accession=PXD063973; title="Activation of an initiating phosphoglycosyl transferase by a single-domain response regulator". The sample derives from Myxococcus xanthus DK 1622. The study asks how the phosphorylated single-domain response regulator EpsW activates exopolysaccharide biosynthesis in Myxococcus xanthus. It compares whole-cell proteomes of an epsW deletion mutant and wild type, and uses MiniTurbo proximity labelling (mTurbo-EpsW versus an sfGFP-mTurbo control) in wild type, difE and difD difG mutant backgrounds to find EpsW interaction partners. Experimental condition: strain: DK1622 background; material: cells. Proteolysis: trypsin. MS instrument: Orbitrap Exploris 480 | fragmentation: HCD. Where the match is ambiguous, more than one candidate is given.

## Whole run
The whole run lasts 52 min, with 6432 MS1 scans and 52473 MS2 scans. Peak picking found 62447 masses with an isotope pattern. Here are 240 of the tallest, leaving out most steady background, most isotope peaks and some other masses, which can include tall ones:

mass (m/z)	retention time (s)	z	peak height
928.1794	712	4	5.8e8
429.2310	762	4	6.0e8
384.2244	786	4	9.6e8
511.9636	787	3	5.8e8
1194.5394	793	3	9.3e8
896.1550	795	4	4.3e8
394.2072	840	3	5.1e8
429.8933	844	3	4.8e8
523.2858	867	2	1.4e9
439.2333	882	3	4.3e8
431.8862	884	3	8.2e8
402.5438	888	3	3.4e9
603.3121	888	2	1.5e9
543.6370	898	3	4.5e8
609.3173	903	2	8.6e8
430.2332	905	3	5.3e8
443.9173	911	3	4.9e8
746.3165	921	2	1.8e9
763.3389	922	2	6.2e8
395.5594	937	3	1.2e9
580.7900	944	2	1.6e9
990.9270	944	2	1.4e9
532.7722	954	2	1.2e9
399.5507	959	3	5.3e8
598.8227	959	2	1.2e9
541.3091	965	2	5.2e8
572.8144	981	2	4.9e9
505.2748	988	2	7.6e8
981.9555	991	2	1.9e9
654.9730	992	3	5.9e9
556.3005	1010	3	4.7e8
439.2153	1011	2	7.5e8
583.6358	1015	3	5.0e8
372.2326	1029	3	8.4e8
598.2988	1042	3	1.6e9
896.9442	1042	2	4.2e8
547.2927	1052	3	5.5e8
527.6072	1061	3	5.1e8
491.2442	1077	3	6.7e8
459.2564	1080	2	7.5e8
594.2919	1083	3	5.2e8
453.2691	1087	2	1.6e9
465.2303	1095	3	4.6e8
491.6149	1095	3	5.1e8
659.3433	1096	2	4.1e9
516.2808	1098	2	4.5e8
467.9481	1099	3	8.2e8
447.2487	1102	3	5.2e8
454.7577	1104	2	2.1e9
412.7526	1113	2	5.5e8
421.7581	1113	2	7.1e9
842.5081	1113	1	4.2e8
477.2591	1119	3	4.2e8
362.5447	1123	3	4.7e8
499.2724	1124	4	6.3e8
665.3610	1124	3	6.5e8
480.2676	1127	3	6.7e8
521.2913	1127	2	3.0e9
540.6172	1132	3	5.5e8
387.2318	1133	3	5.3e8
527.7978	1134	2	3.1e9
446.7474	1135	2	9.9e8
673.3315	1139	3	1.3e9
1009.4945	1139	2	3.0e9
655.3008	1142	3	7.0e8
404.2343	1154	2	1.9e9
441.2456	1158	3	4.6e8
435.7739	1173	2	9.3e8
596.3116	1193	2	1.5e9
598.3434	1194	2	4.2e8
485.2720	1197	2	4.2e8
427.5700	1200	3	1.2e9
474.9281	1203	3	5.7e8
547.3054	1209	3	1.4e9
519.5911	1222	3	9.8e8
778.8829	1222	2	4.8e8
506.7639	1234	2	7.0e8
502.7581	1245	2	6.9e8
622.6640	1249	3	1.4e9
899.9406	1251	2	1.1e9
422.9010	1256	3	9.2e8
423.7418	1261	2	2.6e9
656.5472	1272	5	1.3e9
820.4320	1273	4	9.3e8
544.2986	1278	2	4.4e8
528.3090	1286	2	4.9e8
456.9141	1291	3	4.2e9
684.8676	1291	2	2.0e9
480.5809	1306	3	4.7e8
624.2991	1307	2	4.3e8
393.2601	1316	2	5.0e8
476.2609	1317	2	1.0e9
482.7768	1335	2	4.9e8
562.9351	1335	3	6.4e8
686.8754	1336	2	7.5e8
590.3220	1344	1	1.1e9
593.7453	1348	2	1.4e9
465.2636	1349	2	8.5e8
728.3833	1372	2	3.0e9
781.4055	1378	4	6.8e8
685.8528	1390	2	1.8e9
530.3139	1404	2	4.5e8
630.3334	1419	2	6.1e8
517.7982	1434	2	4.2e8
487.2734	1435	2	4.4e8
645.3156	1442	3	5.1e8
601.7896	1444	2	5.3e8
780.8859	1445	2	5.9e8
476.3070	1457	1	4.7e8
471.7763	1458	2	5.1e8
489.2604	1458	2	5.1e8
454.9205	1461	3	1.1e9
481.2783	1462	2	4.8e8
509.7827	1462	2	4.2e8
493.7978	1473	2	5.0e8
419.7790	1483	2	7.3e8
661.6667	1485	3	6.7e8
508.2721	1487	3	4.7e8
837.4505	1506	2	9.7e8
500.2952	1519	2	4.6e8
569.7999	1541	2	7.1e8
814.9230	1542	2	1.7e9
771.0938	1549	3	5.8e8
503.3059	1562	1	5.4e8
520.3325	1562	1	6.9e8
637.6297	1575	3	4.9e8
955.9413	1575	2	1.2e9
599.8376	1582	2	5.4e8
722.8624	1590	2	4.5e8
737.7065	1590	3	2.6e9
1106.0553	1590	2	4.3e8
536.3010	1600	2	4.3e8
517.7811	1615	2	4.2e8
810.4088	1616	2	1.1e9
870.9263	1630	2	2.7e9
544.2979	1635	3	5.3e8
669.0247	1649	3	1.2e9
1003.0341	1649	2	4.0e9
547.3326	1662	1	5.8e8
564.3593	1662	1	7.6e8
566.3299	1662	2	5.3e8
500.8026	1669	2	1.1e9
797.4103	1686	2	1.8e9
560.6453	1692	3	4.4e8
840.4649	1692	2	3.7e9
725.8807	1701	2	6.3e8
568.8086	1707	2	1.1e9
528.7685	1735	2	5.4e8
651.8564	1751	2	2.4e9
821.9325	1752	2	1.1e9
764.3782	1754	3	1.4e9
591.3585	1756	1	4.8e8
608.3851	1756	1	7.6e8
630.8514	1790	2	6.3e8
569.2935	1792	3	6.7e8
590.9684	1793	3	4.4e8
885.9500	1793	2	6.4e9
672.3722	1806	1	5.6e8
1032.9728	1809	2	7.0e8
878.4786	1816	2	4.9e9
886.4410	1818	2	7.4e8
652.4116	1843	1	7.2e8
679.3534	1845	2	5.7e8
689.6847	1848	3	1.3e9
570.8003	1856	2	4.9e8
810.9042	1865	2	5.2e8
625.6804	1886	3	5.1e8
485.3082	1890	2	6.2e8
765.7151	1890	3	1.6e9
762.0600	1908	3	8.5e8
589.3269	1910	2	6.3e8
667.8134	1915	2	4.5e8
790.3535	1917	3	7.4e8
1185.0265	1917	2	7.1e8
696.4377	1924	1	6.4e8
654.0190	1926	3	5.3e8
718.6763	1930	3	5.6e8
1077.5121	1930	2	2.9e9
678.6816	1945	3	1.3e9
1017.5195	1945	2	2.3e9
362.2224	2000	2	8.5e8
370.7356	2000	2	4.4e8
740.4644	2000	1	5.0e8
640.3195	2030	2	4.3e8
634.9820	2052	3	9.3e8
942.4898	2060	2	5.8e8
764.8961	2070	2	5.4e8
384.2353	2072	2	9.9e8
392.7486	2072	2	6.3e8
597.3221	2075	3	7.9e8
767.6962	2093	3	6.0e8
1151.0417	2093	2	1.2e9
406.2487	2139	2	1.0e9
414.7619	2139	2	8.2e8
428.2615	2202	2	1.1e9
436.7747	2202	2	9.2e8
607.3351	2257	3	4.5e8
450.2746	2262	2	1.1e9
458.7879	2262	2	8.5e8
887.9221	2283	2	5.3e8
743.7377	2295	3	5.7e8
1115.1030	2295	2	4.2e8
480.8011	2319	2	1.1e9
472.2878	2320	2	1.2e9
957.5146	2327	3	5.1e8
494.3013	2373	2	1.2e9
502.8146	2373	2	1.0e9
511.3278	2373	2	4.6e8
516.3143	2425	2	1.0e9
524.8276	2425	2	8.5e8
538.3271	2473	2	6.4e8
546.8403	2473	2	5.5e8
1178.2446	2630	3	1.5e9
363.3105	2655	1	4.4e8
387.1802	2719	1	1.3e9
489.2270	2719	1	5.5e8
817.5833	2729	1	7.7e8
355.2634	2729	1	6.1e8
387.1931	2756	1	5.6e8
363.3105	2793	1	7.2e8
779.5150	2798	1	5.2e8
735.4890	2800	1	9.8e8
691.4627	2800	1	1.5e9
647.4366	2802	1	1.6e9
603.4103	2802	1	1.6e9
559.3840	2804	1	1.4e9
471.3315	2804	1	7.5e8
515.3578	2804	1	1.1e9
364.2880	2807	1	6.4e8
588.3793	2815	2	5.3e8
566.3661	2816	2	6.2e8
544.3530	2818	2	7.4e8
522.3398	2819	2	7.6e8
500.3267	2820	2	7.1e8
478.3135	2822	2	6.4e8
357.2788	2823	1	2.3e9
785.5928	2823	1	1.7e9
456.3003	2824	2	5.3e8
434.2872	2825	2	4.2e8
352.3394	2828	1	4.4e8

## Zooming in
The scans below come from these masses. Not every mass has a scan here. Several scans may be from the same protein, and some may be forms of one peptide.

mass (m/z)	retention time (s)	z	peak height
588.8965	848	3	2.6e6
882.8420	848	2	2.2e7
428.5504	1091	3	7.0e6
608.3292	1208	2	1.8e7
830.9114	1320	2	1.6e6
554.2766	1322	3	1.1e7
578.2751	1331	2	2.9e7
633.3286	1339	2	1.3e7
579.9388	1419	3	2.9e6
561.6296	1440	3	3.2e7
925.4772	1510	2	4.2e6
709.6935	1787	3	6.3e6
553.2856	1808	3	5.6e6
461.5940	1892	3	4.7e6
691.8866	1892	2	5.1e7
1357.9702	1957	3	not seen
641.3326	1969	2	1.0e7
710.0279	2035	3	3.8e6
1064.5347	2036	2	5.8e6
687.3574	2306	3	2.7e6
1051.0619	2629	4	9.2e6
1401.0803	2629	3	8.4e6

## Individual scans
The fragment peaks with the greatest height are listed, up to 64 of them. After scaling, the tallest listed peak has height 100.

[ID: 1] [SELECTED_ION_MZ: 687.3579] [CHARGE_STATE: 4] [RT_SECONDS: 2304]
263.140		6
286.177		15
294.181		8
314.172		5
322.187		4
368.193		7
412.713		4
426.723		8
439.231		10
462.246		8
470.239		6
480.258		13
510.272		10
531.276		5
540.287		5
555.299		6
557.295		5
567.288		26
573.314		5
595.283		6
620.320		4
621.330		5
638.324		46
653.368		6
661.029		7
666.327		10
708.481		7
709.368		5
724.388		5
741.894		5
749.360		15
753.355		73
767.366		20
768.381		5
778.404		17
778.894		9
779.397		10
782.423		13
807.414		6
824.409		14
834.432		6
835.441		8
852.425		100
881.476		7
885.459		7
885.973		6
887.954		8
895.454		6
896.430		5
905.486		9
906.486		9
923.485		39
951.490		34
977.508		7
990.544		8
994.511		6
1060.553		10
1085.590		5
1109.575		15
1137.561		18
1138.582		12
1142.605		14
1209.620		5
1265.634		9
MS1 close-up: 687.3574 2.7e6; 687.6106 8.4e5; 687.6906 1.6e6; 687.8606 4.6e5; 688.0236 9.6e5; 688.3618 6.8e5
Proposed sequence: THLQDATPLTLGQEVGGFVAQLDHAK
Probability: 90%
Source protein: Fumarate hydratase class II (fumC, P95331)
Matched peaks:
767.366  b7
778.404  y15²⁺
749.360  b7-H2O
1142.605  y11
782.423  y7
480.258  b4
666.327  b6
1060.553  b10-H2O
462.246  b4-H2O
990.544  y19²⁺
885.459  y17²⁺
881.476  y8
977.508  b9
595.283  b5
470.239  y4
621.330  y12²⁺
1085.590  y10
531.276  b10-NH3²⁺
Probable co-eluting peptide: TLAPAAQAAGAWVVDASSAFR, charge 3, m/z 687.36; its peaks: b3 286.177, y2 322.187, y5 567.288, y6 638.324, b7 653.368, y7 753.355, y8 852.425, y9 951.490, b12 1109.575, y12 1265.634

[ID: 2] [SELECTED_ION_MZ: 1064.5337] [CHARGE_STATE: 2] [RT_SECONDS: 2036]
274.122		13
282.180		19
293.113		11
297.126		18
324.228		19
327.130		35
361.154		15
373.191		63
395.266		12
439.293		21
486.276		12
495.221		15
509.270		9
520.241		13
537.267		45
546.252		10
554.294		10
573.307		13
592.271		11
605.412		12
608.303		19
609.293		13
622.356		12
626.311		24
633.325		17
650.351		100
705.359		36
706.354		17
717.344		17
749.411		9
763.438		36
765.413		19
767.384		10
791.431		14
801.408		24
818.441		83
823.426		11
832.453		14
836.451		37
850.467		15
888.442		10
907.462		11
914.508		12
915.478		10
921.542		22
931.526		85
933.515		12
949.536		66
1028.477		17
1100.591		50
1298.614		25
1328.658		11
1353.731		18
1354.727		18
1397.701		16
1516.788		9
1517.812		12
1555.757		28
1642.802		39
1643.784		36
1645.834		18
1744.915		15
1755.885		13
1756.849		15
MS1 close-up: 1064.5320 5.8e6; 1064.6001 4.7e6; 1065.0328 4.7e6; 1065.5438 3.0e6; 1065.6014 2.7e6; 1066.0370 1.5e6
Proposed sequence: LVC[Carbamidomethyl]LSGTVNRPGVYEVSMF
Probability: 98%
Source protein: NADH-quinone oxidoreductase subunit F (MXAN_1085, Q1DDC8)
Matched peaks:
373.191  b3
1100.591  b10
1642.802  y15
1555.757  y14
1298.614  y11
1354.727  b13 iso1
1353.731  b13
297.126  y2
1645.834  b15
1028.477  y9
1397.701  y12
361.154  int(C[Carbamidomethyl]LS)
1744.915  b16
1755.885  y16
573.307  b5
486.276  b4
907.462  b17-H2O²⁺
823.426  b15²⁺
1516.788  b14

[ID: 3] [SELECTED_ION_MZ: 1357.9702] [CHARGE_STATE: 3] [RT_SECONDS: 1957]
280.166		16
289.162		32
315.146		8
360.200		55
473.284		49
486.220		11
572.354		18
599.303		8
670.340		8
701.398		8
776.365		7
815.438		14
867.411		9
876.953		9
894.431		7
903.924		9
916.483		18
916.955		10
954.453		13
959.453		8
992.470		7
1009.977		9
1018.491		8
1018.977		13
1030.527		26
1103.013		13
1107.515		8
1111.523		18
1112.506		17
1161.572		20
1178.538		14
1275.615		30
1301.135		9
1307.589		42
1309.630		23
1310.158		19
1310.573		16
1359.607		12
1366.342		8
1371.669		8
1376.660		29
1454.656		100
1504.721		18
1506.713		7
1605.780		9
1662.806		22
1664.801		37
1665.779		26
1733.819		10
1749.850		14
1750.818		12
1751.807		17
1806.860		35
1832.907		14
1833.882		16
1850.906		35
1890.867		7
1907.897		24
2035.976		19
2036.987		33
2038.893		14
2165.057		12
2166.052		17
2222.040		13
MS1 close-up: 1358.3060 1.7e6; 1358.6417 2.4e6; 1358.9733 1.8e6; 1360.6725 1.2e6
Proposed sequence: AADEVLAGQHDAEFPLSVWQTGSGTQTNMNTNEVLANR
Probability: 99%
Source protein: Fumarate hydratase class II (fumC, P95331)
Matched peaks:
1454.656  b14
360.200  y3
473.284  y4
1307.589  b13
1664.801  b16
1850.906  b18
1806.860  y17
2036.987  b19
289.162  y2
1275.615  y11
1376.660  y12
1030.527  y9
1907.897  y18
1309.630  y24²⁺
1662.806  y15
1161.572  y10
2035.976  y19
916.483  y8
1111.523  y20²⁺
1504.721  y13
572.354  y5
2166.052  b20 iso1
1751.807  b17
1833.882  b18-NH3
815.438  y7
1178.538  b12
1749.850  y16
1832.907  b18-H2O
1103.013  y20-NH3²⁺
1018.977  b19²⁺
2222.040  y20
954.453  y18²⁺
1750.818  b33²⁺
1359.607  y12-NH3
2165.057  b20
486.220  b5
916.955  b18-H2O²⁺
1733.819  b17-H2O
903.924  y17²⁺
1009.977  b19-H2O²⁺
1301.135  y24-NH3²⁺
1605.780  y14
867.411  b17-H2O²⁺
670.340  b7
1018.491  y19²⁺
599.303  b6
315.146  int(WQ)
701.398  y6
1107.515  b11
776.365  b15²⁺
992.470  b10
1890.867  y18-NH3

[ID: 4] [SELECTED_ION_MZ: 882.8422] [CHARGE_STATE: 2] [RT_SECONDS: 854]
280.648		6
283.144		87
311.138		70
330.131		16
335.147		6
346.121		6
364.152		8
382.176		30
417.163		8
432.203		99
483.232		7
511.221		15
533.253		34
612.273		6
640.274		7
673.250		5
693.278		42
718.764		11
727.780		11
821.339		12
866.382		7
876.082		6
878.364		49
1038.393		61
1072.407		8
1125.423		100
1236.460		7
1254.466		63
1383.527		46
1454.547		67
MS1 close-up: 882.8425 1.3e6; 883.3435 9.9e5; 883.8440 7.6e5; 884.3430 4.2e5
Proposed sequence: FYAEESC[Carbamidomethyl]GQC[Carbamidomethyl]TPC[Carbamidomethyl]R
Probability: 99%
Source protein: NADH-quinone oxidoreductase subunit F (MXAN_1085, Q1DDC8)
Matched peaks:
1125.423  y9
432.203  y3
283.144  a2
311.138  b2
1454.547  y12
1254.466  y10
1038.393  y8
878.364  y7
1383.527  y11
693.278  y5
533.253  y4
382.176  b3
330.131  int(AEE)
511.221  b4
821.339  y6
718.764  y12-H2O²⁺
727.780  y12²⁺
417.163  int(AEES)
364.152  int(YAE)
1072.407  b9
1236.460  y10-H2O
335.147  y2
346.121  int(C[Carbamidomethyl]GQ)

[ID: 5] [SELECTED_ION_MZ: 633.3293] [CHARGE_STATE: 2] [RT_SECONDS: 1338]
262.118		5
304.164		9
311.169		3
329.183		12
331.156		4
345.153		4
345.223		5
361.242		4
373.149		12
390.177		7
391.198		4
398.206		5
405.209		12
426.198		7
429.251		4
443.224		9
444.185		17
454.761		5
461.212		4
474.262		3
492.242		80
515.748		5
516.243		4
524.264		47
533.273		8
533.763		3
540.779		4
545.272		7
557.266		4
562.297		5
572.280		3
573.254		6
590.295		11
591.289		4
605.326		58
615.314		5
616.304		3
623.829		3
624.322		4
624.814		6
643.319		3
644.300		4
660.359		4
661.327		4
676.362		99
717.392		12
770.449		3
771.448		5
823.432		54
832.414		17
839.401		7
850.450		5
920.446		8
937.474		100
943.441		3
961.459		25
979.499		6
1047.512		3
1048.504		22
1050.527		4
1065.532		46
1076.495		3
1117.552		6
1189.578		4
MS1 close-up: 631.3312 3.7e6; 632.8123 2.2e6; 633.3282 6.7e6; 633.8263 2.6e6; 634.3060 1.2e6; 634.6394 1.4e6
Proposed sequence: SLQNFAISTER
Probability: 99%
Source protein: Fumarate hydratase class II (fumC, P95331)
Matched peaks:
937.474  y8
676.362  y6
492.242  y4
605.326  y5
823.432  y7
524.264  y9-H2O²⁺
1065.532  y9
1048.504  y9-NH3
329.183  b3
405.209  y3
590.295  b5
304.164  y2
443.224  b4
920.446  y8-NH3
533.273  y9²⁺
426.198  b4-NH3
390.177  int(QNF)
624.814  precursor-NH3²⁺
262.118  int(NF)
562.297  a5
624.322  precursor-H2O²⁺
461.212  int(QNFA)
661.327  b6
644.300  b6-NH3
572.280  b5-H2O
643.319  b6-H2O
311.169  b3-H2O

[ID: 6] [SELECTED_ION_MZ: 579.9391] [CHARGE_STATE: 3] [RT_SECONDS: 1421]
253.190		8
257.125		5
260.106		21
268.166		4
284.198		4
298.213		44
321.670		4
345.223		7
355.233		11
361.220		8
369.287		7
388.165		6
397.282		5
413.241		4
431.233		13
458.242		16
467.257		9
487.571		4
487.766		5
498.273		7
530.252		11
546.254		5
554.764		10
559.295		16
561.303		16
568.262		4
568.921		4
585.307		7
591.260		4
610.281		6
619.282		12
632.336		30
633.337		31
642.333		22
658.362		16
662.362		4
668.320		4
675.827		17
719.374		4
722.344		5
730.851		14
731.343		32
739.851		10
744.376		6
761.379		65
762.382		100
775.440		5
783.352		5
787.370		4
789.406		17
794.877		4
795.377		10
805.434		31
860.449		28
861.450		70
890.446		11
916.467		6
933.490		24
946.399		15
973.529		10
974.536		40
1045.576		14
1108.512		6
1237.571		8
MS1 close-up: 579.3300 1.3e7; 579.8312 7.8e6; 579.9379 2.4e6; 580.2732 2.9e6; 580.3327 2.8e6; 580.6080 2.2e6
Proposed sequence: unidentified
Seems to contain ions of: LALVEASEGIR, charge 2, m/z 579.33; its peaks: b3 298.213, y3 345.223, b4 397.282, y5 561.303, y6 632.336, y7 761.379, y8 860.449, y9 973.529

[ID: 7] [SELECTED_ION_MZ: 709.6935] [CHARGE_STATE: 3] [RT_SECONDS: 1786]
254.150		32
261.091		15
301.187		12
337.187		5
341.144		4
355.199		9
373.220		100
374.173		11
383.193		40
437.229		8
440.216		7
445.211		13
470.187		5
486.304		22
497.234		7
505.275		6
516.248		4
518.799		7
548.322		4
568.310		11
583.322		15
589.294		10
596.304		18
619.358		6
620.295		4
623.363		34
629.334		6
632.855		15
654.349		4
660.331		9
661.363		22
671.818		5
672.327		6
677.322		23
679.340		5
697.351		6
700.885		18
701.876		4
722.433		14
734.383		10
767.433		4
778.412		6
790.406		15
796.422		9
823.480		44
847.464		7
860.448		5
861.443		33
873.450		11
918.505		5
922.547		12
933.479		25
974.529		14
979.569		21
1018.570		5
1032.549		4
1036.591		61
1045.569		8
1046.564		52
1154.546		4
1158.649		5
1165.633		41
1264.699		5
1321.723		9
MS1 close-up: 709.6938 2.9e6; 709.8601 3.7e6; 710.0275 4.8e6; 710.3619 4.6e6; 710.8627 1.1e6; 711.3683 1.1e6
Proposed sequence: SGLAEITIPENEPGSSIMPGK
Probability: 60%
Source protein: Fumarate hydratase class II (fumC, P95331), if the peptide is right
Matched peaks:
301.187  y3
873.450  y9
437.229  y9²⁺
440.216  b5-H2O
671.818  y13²⁺
654.349  b7-H2O
767.433  b8-H2O
Probable co-eluting peptide: MELAIALGDATTGR, charge 2, m/z 709.86; its peaks: b2 261.091, b3 374.173, b4 445.211, y5 505.275, y6 620.295, b6 629.334, y7 677.322, y8 790.406, y9 861.443, y10 974.529, y11 1045.569, y12 1158.649

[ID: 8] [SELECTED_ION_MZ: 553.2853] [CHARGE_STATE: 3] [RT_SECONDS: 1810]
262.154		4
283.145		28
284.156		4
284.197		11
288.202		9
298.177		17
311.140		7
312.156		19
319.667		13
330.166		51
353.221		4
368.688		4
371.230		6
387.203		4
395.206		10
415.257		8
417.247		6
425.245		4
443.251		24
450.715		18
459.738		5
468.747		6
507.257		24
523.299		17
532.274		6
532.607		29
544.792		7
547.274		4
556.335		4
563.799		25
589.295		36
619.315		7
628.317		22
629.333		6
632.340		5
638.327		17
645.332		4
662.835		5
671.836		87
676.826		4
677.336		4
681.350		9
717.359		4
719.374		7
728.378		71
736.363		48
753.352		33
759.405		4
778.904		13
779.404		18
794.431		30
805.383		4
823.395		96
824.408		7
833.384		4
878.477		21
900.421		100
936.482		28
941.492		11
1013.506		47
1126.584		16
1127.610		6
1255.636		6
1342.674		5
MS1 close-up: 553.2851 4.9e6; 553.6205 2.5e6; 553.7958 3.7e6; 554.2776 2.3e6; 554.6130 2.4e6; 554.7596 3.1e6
Proposed sequence: TTLSELIFDDKYGR
Probability: 99%
Source protein: NADH-quinone oxidoreductase subunit F (MXAN_1085, Q1DDC8)
Matched peaks:
900.421  y7
671.836  y11²⁺
728.378  y12²⁺
330.166  int(LSE)
1013.506  y8
753.352  y6
563.799  y9²⁺
507.257  y8²⁺
443.251  int(LSEL)
628.317  y10²⁺
312.156  int(LSE-H2O)
450.715  y7²⁺
779.404  y13²⁺ iso1
298.177  b3-H2O
523.299  y4
638.327  y5
1126.584  y9
778.904  y13²⁺
319.667  y5²⁺
395.206  y3
619.315  y10-H2O²⁺
719.374  y12-H2O²⁺
1255.636  y10
1342.674  y11
662.835  y11-H2O²⁺
262.154  y4²⁺

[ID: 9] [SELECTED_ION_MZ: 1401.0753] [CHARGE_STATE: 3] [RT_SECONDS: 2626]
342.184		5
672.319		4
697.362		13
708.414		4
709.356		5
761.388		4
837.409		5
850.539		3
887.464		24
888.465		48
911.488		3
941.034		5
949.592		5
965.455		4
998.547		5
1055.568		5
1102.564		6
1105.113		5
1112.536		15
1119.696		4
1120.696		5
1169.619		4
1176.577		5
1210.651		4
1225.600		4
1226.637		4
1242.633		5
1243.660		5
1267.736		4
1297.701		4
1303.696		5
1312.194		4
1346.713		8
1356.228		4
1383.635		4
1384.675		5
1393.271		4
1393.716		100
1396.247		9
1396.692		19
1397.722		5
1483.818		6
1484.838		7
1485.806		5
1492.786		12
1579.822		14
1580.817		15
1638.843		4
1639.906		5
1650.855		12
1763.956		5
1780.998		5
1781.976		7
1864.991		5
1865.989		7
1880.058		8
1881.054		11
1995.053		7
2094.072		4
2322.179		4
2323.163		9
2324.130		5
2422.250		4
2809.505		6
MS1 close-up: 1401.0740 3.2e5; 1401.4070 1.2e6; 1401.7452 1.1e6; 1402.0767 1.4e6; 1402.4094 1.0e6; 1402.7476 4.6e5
Proposed sequence: LKPPFPAVVGLFGC[Carbamidomethyl]PTVVN[Deamidated]NVETLASVPAIFQQGAEAYAK
Probability: 40%
Runners-up: LKPPFPAVVGLFGC[Carbamidomethyl]PTVVNN[Deamidated]VETLASVPAIFQQGAEAYAK (30%); LKPPFPAVVGLFGC[Carbamidomethyl]PTVVNNVETLASVPAIFQQGAEAYAK as its M+1 isotope (20%)
Source protein: NADH-quinone oxidoreductase subunit F (MXAN_1085, Q1DDC8)
Matched peaks (first sequence):
1393.716  y13
1112.536  y10
1580.817  y15 iso1
1579.822  y15
697.362  y13²⁺
1492.786  y14
1650.855  y16
1881.054  b18 iso1
1396.247  b27-NH3²⁺
1880.058  b18
1346.713  b26-NH3²⁺
1865.989  y18 iso1
1995.053  b19
1483.818  b14
1780.998  b17
709.356  y7
1763.956  y17
949.592  b9
342.184  int(PPF)
837.409  y8
1864.991  y18
1120.696  b11 iso1
1119.696  b11
2322.179  y22
1210.651  b23-H2O²⁺

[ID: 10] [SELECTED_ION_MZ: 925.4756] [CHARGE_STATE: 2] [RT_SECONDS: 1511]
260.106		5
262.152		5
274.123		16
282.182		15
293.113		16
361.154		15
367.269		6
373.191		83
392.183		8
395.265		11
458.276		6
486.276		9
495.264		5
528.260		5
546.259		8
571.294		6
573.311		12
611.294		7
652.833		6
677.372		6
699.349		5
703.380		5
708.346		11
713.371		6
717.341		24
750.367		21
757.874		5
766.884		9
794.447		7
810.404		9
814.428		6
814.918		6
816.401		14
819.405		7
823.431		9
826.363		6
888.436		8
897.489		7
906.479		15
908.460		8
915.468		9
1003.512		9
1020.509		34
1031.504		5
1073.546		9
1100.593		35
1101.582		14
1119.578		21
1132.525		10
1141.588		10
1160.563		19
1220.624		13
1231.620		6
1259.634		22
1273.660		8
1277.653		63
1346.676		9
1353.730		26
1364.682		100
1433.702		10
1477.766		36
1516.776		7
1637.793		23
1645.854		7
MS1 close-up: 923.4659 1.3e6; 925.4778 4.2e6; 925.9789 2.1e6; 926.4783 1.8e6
Against scan 2, the neutral mass is about 278.12 Da lighter. The peaks in common include scan 2's b3, b4, b5, b10, b13, b14, b15 and b15²⁺. Moved by the same mass: that scan's y9 to 750.367 (y7 here), y11 to 1020.509 (y9 here), y12 to 1119.578 (y10 here), y14 to 1277.653 (y12 here), y15 to 1364.682 (y13 here).
Proposed sequence: LVC[Carbamidomethyl]LSGTVNRPGVYEVS
Probability: 99%
Source protein: NADH-quinone oxidoreductase subunit F (MXAN_1085, Q1DDC8)
Matched peaks:
1364.682  y13
373.191  b3
1277.653  y12
1477.766  y14
1100.593  b10
1020.509  y9
1353.730  b13
1637.793  y15
1259.634  y12-H2O
1119.578  y10
750.367  y7
293.113  int(YE)
274.123  int(C[Carbamidomethyl]L)
906.479  y8
361.154  int(C[Carbamidomethyl]LS)
1101.582  y10-H2O
1220.624  y11
573.311  b5
810.404  y15-H2O²⁺
823.431  b15²⁺
486.276  b4
1346.676  y13-H2O
392.183  int(VYE)
546.259  int(PGVYE)
1516.776  b14
1645.854  b15
819.405  y15²⁺
814.428  b15-H2O²⁺
677.372  b13²⁺
713.371  b7-H2O
814.918  b15-NH3²⁺
260.106  int(VC[Carbamidomethyl])

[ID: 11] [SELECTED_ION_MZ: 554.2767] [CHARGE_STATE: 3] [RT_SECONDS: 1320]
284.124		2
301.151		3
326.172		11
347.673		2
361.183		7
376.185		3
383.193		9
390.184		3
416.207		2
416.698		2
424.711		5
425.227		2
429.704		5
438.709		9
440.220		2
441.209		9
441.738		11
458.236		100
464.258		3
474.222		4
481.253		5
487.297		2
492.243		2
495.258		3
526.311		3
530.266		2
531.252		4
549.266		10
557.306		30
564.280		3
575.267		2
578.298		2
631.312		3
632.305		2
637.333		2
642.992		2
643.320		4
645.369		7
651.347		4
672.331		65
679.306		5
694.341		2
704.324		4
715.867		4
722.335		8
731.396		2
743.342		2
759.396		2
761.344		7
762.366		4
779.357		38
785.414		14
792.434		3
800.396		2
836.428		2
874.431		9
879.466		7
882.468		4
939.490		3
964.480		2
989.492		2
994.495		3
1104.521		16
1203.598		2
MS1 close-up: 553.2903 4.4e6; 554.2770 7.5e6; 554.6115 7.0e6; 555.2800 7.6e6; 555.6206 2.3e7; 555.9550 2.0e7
Proposed sequence: TEKDTFGPIDVPADR
Probability: 99%
Source protein: Fumarate hydratase class II (fumC, P95331)
Matched peaks:
458.236  y4
672.331  y6
779.357  b7
557.306  y5
1104.521  b10
785.414  y7
326.172  int(PID)
441.738  y8²⁺
438.709  b8²⁺
441.209  y4-NH3
383.193  int(GPID)
722.335  b6
361.183  y3
761.344  b7-H2O
429.704  b8-H2O²⁺
882.468  y8
715.867  y13²⁺
474.222  b4
704.324  b6-H2O
390.184  b7²⁺
939.490  y9
989.492  b9
575.267  b5
492.243  int(KDTF)
284.124  int(PAD)
694.341  a6
1203.598  b11

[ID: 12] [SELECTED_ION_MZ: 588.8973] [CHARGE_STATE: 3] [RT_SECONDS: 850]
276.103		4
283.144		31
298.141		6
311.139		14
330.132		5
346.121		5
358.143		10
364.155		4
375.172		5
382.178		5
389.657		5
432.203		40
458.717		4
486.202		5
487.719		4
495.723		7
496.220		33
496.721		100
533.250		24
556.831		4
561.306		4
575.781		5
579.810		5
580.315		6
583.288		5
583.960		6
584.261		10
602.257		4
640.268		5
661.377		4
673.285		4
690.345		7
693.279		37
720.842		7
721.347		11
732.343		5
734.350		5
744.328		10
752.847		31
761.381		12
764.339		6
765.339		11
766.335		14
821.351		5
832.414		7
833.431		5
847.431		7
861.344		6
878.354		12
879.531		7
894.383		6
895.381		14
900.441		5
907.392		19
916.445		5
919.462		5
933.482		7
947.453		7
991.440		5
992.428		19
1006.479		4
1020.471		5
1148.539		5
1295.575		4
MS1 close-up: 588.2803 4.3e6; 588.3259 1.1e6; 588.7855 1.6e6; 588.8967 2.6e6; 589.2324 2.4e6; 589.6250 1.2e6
Same neutral mass as scan 4, in a different charge state and at about the same time. Shared peaks include scan 4's b2, b3, y3, y4, y5, y6 and y7.
Proposed sequence: FYAEESC[Carbamidomethyl]GQC[Carbamidomethyl]TPC[Carbamidomethyl]R
Probability: 99%
Source protein: NADH-quinone oxidoreductase subunit F (MXAN_1085, Q1DDC8)
Matched peaks:
432.203  y3
693.279  y5
283.144  a2
533.250  y4
311.139  b2
878.354  y7
861.344  y7-NH3
821.351  y6
640.268  b5
330.132  int(AEE)
346.121  int(C[Carbamidomethyl]GQ)
382.178  b3

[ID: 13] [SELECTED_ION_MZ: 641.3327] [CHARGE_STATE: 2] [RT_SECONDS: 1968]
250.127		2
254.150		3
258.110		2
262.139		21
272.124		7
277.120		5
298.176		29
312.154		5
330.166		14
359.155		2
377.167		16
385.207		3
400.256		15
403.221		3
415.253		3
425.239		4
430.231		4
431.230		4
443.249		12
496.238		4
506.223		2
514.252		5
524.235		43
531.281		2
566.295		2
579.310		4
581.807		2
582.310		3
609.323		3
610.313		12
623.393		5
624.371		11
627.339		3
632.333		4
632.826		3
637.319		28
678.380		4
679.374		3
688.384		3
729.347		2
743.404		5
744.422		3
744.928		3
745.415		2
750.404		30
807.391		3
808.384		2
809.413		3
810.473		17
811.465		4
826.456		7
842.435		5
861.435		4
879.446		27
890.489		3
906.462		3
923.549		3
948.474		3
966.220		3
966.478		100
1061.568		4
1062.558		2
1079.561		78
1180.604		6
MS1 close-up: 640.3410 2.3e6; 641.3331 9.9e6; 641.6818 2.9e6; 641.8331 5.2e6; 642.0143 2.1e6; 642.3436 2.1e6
Compared with scan 8, this peptide measures about 376.18 Da lighter. Moved by the same mass: that scan's y5 to 262.139 (y2 here), y6 to 377.167 (y3 here), y7 to 524.235 (y4 here), y8 to 637.319 (y5 here), y9 to 750.404 (y6 here).
Proposed sequence: TTLSELIFDDK
Probability: 99%
Source protein: NADH-quinone oxidoreductase subunit F (MXAN_1085, Q1DDC8)
Matched peaks:
966.478  y8
1079.561  y9
524.235  y4
750.404  y6
298.176  b3-H2O
637.319  y5
879.446  y7
262.139  y2
377.167  y3
330.166  int(LSE)
443.249  int(LSEL)
1180.604  y10
514.252  b5-H2O
312.154  int(LSE-H2O)
632.333  precursor-H2O²⁺
861.435  y7-H2O
627.339  b6-H2O
385.207  b4-H2O
948.474  y8-H2O
403.221  b4
582.310  y10-H2O²⁺ iso1
581.807  y10-H2O²⁺
359.155  y3-H2O
531.281  y9-H2O²⁺
506.223  y4-H2O

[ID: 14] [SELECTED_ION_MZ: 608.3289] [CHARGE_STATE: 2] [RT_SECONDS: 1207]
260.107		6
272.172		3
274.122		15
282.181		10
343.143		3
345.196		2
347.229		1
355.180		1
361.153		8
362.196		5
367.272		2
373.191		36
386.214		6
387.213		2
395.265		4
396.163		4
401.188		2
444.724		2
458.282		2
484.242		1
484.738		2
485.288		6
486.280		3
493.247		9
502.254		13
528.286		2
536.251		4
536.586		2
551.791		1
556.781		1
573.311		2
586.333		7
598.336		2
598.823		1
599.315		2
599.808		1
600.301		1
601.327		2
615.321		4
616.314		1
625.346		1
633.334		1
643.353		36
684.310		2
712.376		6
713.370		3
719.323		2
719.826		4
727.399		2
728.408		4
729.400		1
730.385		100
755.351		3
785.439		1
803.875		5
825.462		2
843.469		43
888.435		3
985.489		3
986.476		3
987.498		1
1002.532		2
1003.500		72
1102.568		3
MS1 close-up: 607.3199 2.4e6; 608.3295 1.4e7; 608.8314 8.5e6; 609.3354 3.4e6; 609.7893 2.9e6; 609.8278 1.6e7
Relative to scan 10, the neutral mass is about 634.29 Da lighter. Shared peaks include that scan's b3 and b5. Moved by the same mass: that scan's y9 to 386.214 (y3 here), y10 to 485.288 (y4 here), y11 to 586.333 (y5 here), y12 to 643.353 (y6 here), y13 to 730.385 (y7 here).
Proposed sequence: LVC[Carbamidomethyl]LSGTVNRP
Probability: 99%
Source protein: NADH-quinone oxidoreductase subunit F (MXAN_1085, Q1DDC8)
Matched peaks:
730.385  y7
1003.500  y9
843.469  y8
373.191  b3
643.353  y6
274.122  int(C[Carbamidomethyl]L)
502.254  y9²⁺
493.247  y9-H2O²⁺
361.153  int(C[Carbamidomethyl]LS)
586.333  y5
485.288  y4
386.214  y3
260.107  int(VC[Carbamidomethyl])
712.376  y7-H2O
713.370  b7-H2O
272.172  y2
985.489  y9-H2O
1102.568  y10
986.476  y9-NH3
343.143  int(C[Carbamidomethyl]LS-H2O)
345.196  a3
825.462  y8-H2O
573.311  b5
551.791  y10²⁺
355.180  b3-H2O
625.346  y6-H2O

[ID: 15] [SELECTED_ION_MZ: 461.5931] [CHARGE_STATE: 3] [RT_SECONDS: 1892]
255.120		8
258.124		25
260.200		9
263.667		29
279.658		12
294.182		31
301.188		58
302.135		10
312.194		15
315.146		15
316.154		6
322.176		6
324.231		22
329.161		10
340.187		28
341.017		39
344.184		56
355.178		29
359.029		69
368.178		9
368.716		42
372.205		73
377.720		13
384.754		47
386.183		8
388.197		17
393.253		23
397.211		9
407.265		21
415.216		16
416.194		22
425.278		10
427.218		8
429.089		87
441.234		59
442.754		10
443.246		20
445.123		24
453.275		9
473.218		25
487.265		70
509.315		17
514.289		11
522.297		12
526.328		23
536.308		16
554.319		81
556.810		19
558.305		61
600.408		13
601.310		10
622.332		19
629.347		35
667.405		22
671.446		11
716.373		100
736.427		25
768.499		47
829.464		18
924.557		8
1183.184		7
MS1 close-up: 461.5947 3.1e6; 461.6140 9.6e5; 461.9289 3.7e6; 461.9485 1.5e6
Proposed sequence: TIEPIISAAWGKP
Probability: 99%
Source protein: NADH-quinone oxidoreductase subunit F (MXAN_1085, Q1DDC8)
Matched peaks:
716.373  y7
554.319  b5
372.205  int(WGK)
487.265  y4
558.305  y5
441.234  b4
301.188  y3
344.184  b3
629.347  y6
340.187  int(IEP)
736.427  b7-H2O
526.328  a5
667.405  b6
416.194  int(SAAW)
324.231  int(PII)
829.464  y8
536.308  b5-H2O
315.146  int(AWG)
279.658  y5²⁺
329.161  int(AAW)
453.275  int(IEPI)
386.183  int(AAWG)
322.176  int(IEP-H2O)

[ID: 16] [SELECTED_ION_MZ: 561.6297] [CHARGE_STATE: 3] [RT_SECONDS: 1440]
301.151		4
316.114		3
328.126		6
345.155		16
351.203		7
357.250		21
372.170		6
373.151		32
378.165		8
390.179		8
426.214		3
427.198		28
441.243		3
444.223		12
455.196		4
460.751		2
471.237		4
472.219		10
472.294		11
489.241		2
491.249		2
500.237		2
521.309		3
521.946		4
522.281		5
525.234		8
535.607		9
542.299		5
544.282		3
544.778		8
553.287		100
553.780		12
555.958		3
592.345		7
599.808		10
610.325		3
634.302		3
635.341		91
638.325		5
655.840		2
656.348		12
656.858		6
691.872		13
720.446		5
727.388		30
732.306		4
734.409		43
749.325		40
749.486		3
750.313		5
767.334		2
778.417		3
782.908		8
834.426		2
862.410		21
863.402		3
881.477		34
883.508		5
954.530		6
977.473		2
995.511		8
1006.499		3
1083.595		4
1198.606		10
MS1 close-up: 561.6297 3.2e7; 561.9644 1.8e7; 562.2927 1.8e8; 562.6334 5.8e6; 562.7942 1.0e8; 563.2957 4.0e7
Proposed sequence: TQAAIDEAYKAGIFGK
Probability: 99%
Source protein: NADH-quinone oxidoreductase subunit F (MXAN_1085, Q1DDC8)
Matched peaks:
727.388  y14²⁺
691.872  y13²⁺
656.348  y12²⁺
1198.606  y11
599.808  y11²⁺
782.908  y15-NH3²⁺
592.345  y6
351.203  y3
954.530  y9
883.508  y8
720.446  y7
542.299  y10²⁺
1083.595  y10
301.151  b3
521.309  y5
555.958  precursor-NH3³⁺
Probable co-eluting peptide: QNFVYDIPK, charge 2, m/z 562.29; its peaks: y3 357.250, b3 390.179, y5 635.341, y6 734.409, b6 767.334, y7 881.477, b8 977.473

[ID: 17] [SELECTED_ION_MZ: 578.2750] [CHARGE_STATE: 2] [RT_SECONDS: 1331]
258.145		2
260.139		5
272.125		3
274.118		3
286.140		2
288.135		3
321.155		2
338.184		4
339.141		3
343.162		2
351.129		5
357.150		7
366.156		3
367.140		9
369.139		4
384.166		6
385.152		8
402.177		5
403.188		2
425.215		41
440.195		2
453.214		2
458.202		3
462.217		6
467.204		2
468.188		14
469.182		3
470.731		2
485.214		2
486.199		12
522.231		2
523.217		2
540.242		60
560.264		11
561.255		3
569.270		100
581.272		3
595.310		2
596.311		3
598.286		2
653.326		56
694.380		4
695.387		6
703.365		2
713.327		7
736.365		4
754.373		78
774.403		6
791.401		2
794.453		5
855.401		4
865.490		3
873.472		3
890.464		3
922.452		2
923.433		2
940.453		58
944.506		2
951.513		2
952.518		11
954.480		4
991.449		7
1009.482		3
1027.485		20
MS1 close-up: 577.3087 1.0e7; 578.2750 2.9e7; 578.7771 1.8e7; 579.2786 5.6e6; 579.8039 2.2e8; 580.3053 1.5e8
Proposed sequence: QSWTLDSYR
Probability: 99%
Source protein: NADH-quinone oxidoreductase subunit F (MXAN_1085, Q1DDC8)
Matched peaks:
569.270  precursor-H2O²⁺
754.373  y6
540.242  y4
940.453  y7
653.326  y5
425.215  y3
1027.485  y8
486.199  b4-NH3
385.152  b3-NH3
713.327  b6-H2O
384.166  b3-H2O
462.217  y7-NH3²⁺
260.139  int(WT-CO)
402.177  b3
338.184  y2
736.365  y6-H2O
274.118  int(SW)
1009.482  y8-H2O
288.135  int(WT)
923.433  y7-NH3
470.731  y7²⁺
485.214  b4-H2O
523.217  y4-NH3
321.155  y2-NH3
522.231  y4-H2O

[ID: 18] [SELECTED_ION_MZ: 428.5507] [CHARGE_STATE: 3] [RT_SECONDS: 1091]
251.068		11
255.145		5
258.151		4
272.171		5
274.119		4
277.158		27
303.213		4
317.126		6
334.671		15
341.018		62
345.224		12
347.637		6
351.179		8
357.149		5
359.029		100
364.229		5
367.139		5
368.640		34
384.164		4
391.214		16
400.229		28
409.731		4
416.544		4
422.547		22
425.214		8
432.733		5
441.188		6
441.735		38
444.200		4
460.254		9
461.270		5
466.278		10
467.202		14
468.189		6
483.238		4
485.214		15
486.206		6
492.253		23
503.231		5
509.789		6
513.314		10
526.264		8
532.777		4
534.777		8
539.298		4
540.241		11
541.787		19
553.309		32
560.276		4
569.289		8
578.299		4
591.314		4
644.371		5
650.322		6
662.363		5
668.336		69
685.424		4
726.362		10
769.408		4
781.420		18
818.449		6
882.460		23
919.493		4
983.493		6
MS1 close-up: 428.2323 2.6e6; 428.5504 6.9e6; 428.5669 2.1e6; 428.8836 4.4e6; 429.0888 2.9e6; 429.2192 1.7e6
Relative to scan 17, this peptide measures about 128.09 Da heavier. Moved by the same mass: that scan's y2 to 466.278 (y3 here), y3 to 553.309 (y4 here), y4 to 668.336 (y5 here), y5 to 781.420 (y6 here), y6 to 882.460 (y7 here).
Proposed sequence: QSWTLDSYRK
Probability: 99%
Source protein: NADH-quinone oxidoreductase subunit F (MXAN_1085, Q1DDC8)
Matched peaks:
668.336  y5
441.735  y7²⁺
553.309  y4
277.158  y4²⁺
882.460  y7
422.547  precursor-H2O³⁺
781.420  y6
391.214  y6²⁺
485.214  b4-H2O
334.671  y5²⁺
466.278  y3
569.289  y9-H2O²⁺
534.777  y8²⁺
526.264  y8-NH3²⁺
650.322  y5-H2O
432.733  y7-H2O²⁺
303.213  y2
384.164  b3-H2O
274.119  int(SW)

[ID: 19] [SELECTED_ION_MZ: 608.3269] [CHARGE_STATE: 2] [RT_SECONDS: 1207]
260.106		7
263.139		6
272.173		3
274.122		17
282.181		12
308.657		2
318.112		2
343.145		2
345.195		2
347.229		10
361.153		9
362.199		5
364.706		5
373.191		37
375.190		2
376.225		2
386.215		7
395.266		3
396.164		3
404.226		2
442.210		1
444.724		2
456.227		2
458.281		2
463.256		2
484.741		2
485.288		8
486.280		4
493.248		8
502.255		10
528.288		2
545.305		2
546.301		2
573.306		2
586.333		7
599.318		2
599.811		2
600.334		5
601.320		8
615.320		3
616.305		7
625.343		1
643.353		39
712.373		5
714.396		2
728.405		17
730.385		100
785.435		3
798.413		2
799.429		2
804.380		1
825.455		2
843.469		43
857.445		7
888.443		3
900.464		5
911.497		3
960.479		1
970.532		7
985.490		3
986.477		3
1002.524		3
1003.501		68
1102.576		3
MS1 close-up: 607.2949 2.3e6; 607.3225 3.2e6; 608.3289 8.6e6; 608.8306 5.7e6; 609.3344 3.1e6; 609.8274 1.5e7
Same precursor as scan 14 and at about the same time. Recurring here: scan 14's y4, y5, y6, y7, y8, y9, y9²⁺ and y10.
Proposed sequence: LVC[Carbamidomethyl]LSGTVNRP
Probability: 99%
Source protein: NADH-quinone oxidoreductase subunit F (MXAN_1085, Q1DDC8)
Matched peaks:
730.385  y7
1003.501  y9
843.469  y8
643.353  y6
373.191  b3
274.122  int(C[Carbamidomethyl]L)
502.255  y9²⁺
361.153  int(C[Carbamidomethyl]LS)
493.248  y9-H2O²⁺
485.288  y4
586.333  y5
386.215  y3
260.106  int(VC[Carbamidomethyl])
712.373  y7-H2O
486.280  b4
986.477  y9-NH3
272.173  y2
1102.576  y10
985.490  y9-H2O
343.145  int(C[Carbamidomethyl]LS-H2O)
345.195  a3
599.811  precursor-NH3²⁺
573.306  b5
825.455  y8-H2O
458.281  a4
625.343  y6-H2O

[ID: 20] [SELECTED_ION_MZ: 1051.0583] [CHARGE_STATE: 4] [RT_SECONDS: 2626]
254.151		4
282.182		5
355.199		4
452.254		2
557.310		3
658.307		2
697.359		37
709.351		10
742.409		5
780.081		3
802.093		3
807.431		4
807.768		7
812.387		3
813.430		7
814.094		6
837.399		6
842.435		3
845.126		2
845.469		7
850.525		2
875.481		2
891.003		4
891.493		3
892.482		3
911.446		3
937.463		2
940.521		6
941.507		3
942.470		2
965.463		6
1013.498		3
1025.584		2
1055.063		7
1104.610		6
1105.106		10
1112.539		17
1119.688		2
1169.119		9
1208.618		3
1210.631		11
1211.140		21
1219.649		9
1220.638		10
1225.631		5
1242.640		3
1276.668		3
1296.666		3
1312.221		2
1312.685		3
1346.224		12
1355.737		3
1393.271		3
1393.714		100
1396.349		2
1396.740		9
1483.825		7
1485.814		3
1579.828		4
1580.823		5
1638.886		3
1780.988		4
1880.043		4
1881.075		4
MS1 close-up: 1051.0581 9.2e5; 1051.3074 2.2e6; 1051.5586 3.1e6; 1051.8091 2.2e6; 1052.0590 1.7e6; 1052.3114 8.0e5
Proposed sequence: LKPPFPAVVGLFGC[Carbamidomethyl]PTVVNN[Deamidated]VETLASVPAIFQQGAEAYAK
Probability: 45%
Runners-up: LKPPFPAVVGLFGC[Carbamidomethyl]PTVVN[Deamidated]NVETLASVPAIFQQGAEAYAK (40%)
Source protein: NADH-quinone oxidoreductase subunit F (MXAN_1085, Q1DDC8)
Matched peaks (first sequence):
1393.714  y13
697.359  y13²⁺
1211.140  y23²⁺
1112.539  y10
1346.224  b26-H2O²⁺
1210.631  b23-H2O²⁺
1105.106  b21²⁺ iso1
709.351  y7
1169.119  b22²⁺
1219.649  b23²⁺
1055.063  b20²⁺
1483.825  b14
965.463  y9
1104.610  b21²⁺
837.399  y8
940.521  b18²⁺
1225.631  y11
1580.823  y15 iso1
742.409  b14²⁺
282.182  int(PAI)
355.199  int(ASVP)
891.003  b17²⁺
1579.828  y15
1880.043  b18
1780.988  b17
557.310  int(PAIFQ)
1296.666  y12
1208.618  y11-NH3
850.525  b8
1119.688  b11
452.254  y4

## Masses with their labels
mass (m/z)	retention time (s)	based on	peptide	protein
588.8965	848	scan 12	FYAEESC[Carbamidomethyl]GQC[Carbamidomethyl]TPC[Carbamidomethyl]R	NADH-quinone oxidoreductase subunit F (Q1DDC8)
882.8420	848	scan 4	FYAEESC[Carbamidomethyl]GQC[Carbamidomethyl]TPC[Carbamidomethyl]R	NADH-quinone oxidoreductase subunit F (Q1DDC8)
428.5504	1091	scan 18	QSWTLDSYRK	NADH-quinone oxidoreductase subunit F (Q1DDC8)
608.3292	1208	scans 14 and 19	LVC[Carbamidomethyl]LSGTVNRP	NADH-quinone oxidoreductase subunit F (Q1DDC8)
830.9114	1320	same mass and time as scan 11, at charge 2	TEKDTFGPIDVPADR	fumC
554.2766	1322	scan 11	TEKDTFGPIDVPADR	fumC
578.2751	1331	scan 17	QSWTLDSYR	NADH-quinone oxidoreductase subunit F (Q1DDC8)
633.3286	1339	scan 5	SLQNFAISTER	fumC
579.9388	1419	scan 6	unknown	-
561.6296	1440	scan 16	TQAAIDEAYKAGIFGK	NADH-quinone oxidoreductase subunit F (Q1DDC8)
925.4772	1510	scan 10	LVC[Carbamidomethyl]LSGTVNRPGVYEVS	NADH-quinone oxidoreductase subunit F (Q1DDC8)
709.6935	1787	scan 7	SGLAEITIPENEPGSSIMPGK (uncertain)	fumC, if the peptide is right
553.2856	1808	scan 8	TTLSELIFDDKYGR	NADH-quinone oxidoreductase subunit F (Q1DDC8)
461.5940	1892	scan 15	TIEPIISAAWGKP	NADH-quinone oxidoreductase subunit F (Q1DDC8)
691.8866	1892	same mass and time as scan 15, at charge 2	TIEPIISAAWGKP	NADH-quinone oxidoreductase subunit F (Q1DDC8)
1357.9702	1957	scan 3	AADEVLAGQHDAEFPLSVWQTGSGTQTNMNTNEVLANR	fumC
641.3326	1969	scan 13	TTLSELIFDDK	NADH-quinone oxidoreductase subunit F (Q1DDC8)
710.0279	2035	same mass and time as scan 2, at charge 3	LVC[Carbamidomethyl]LSGTVNRPGVYEVSMF	NADH-quinone oxidoreductase subunit F (Q1DDC8)
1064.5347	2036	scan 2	LVC[Carbamidomethyl]LSGTVNRPGVYEVSMF	NADH-quinone oxidoreductase subunit F (Q1DDC8)
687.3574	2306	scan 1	THLQDATPLTLGQEVGGFVAQLDHAK	fumC
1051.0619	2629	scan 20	LKPPFPAVVGLFGC[Carbamidomethyl]PTVVNN[Deamidated]VETLASVPAIFQQGAEAYAK (site uncertain)	NADH-quinone oxidoreductase subunit F (Q1DDC8)
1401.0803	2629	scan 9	LKPPFPAVVGLFGC[Carbamidomethyl]PTVVN[Deamidated]NVETLASVPAIFQQGAEAYAK (uncertain)	NADH-quinone oxidoreductase subunit F (Q1DDC8)

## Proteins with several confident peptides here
- Scans 1, 3, 5 and 11: 4 peptides of Fumarate hydratase class II (fumC, P95331). These scans cover residues 8-22, 31-41, 78-115 and 189-214 of its 466 residues. Scan 7 may belong here too.
- Scans 2, 4, 8, 9, 10, 12, 13, 14, 15, 16, 17, 18, 19 and 20: 11 peptides of NADH-quinone oxidoreductase subunit F (MXAN_1085, Q1DDC8). These scans cover residues 7-29, 139-154, 195-234, 245-277 and 343-356 of its 446 residues.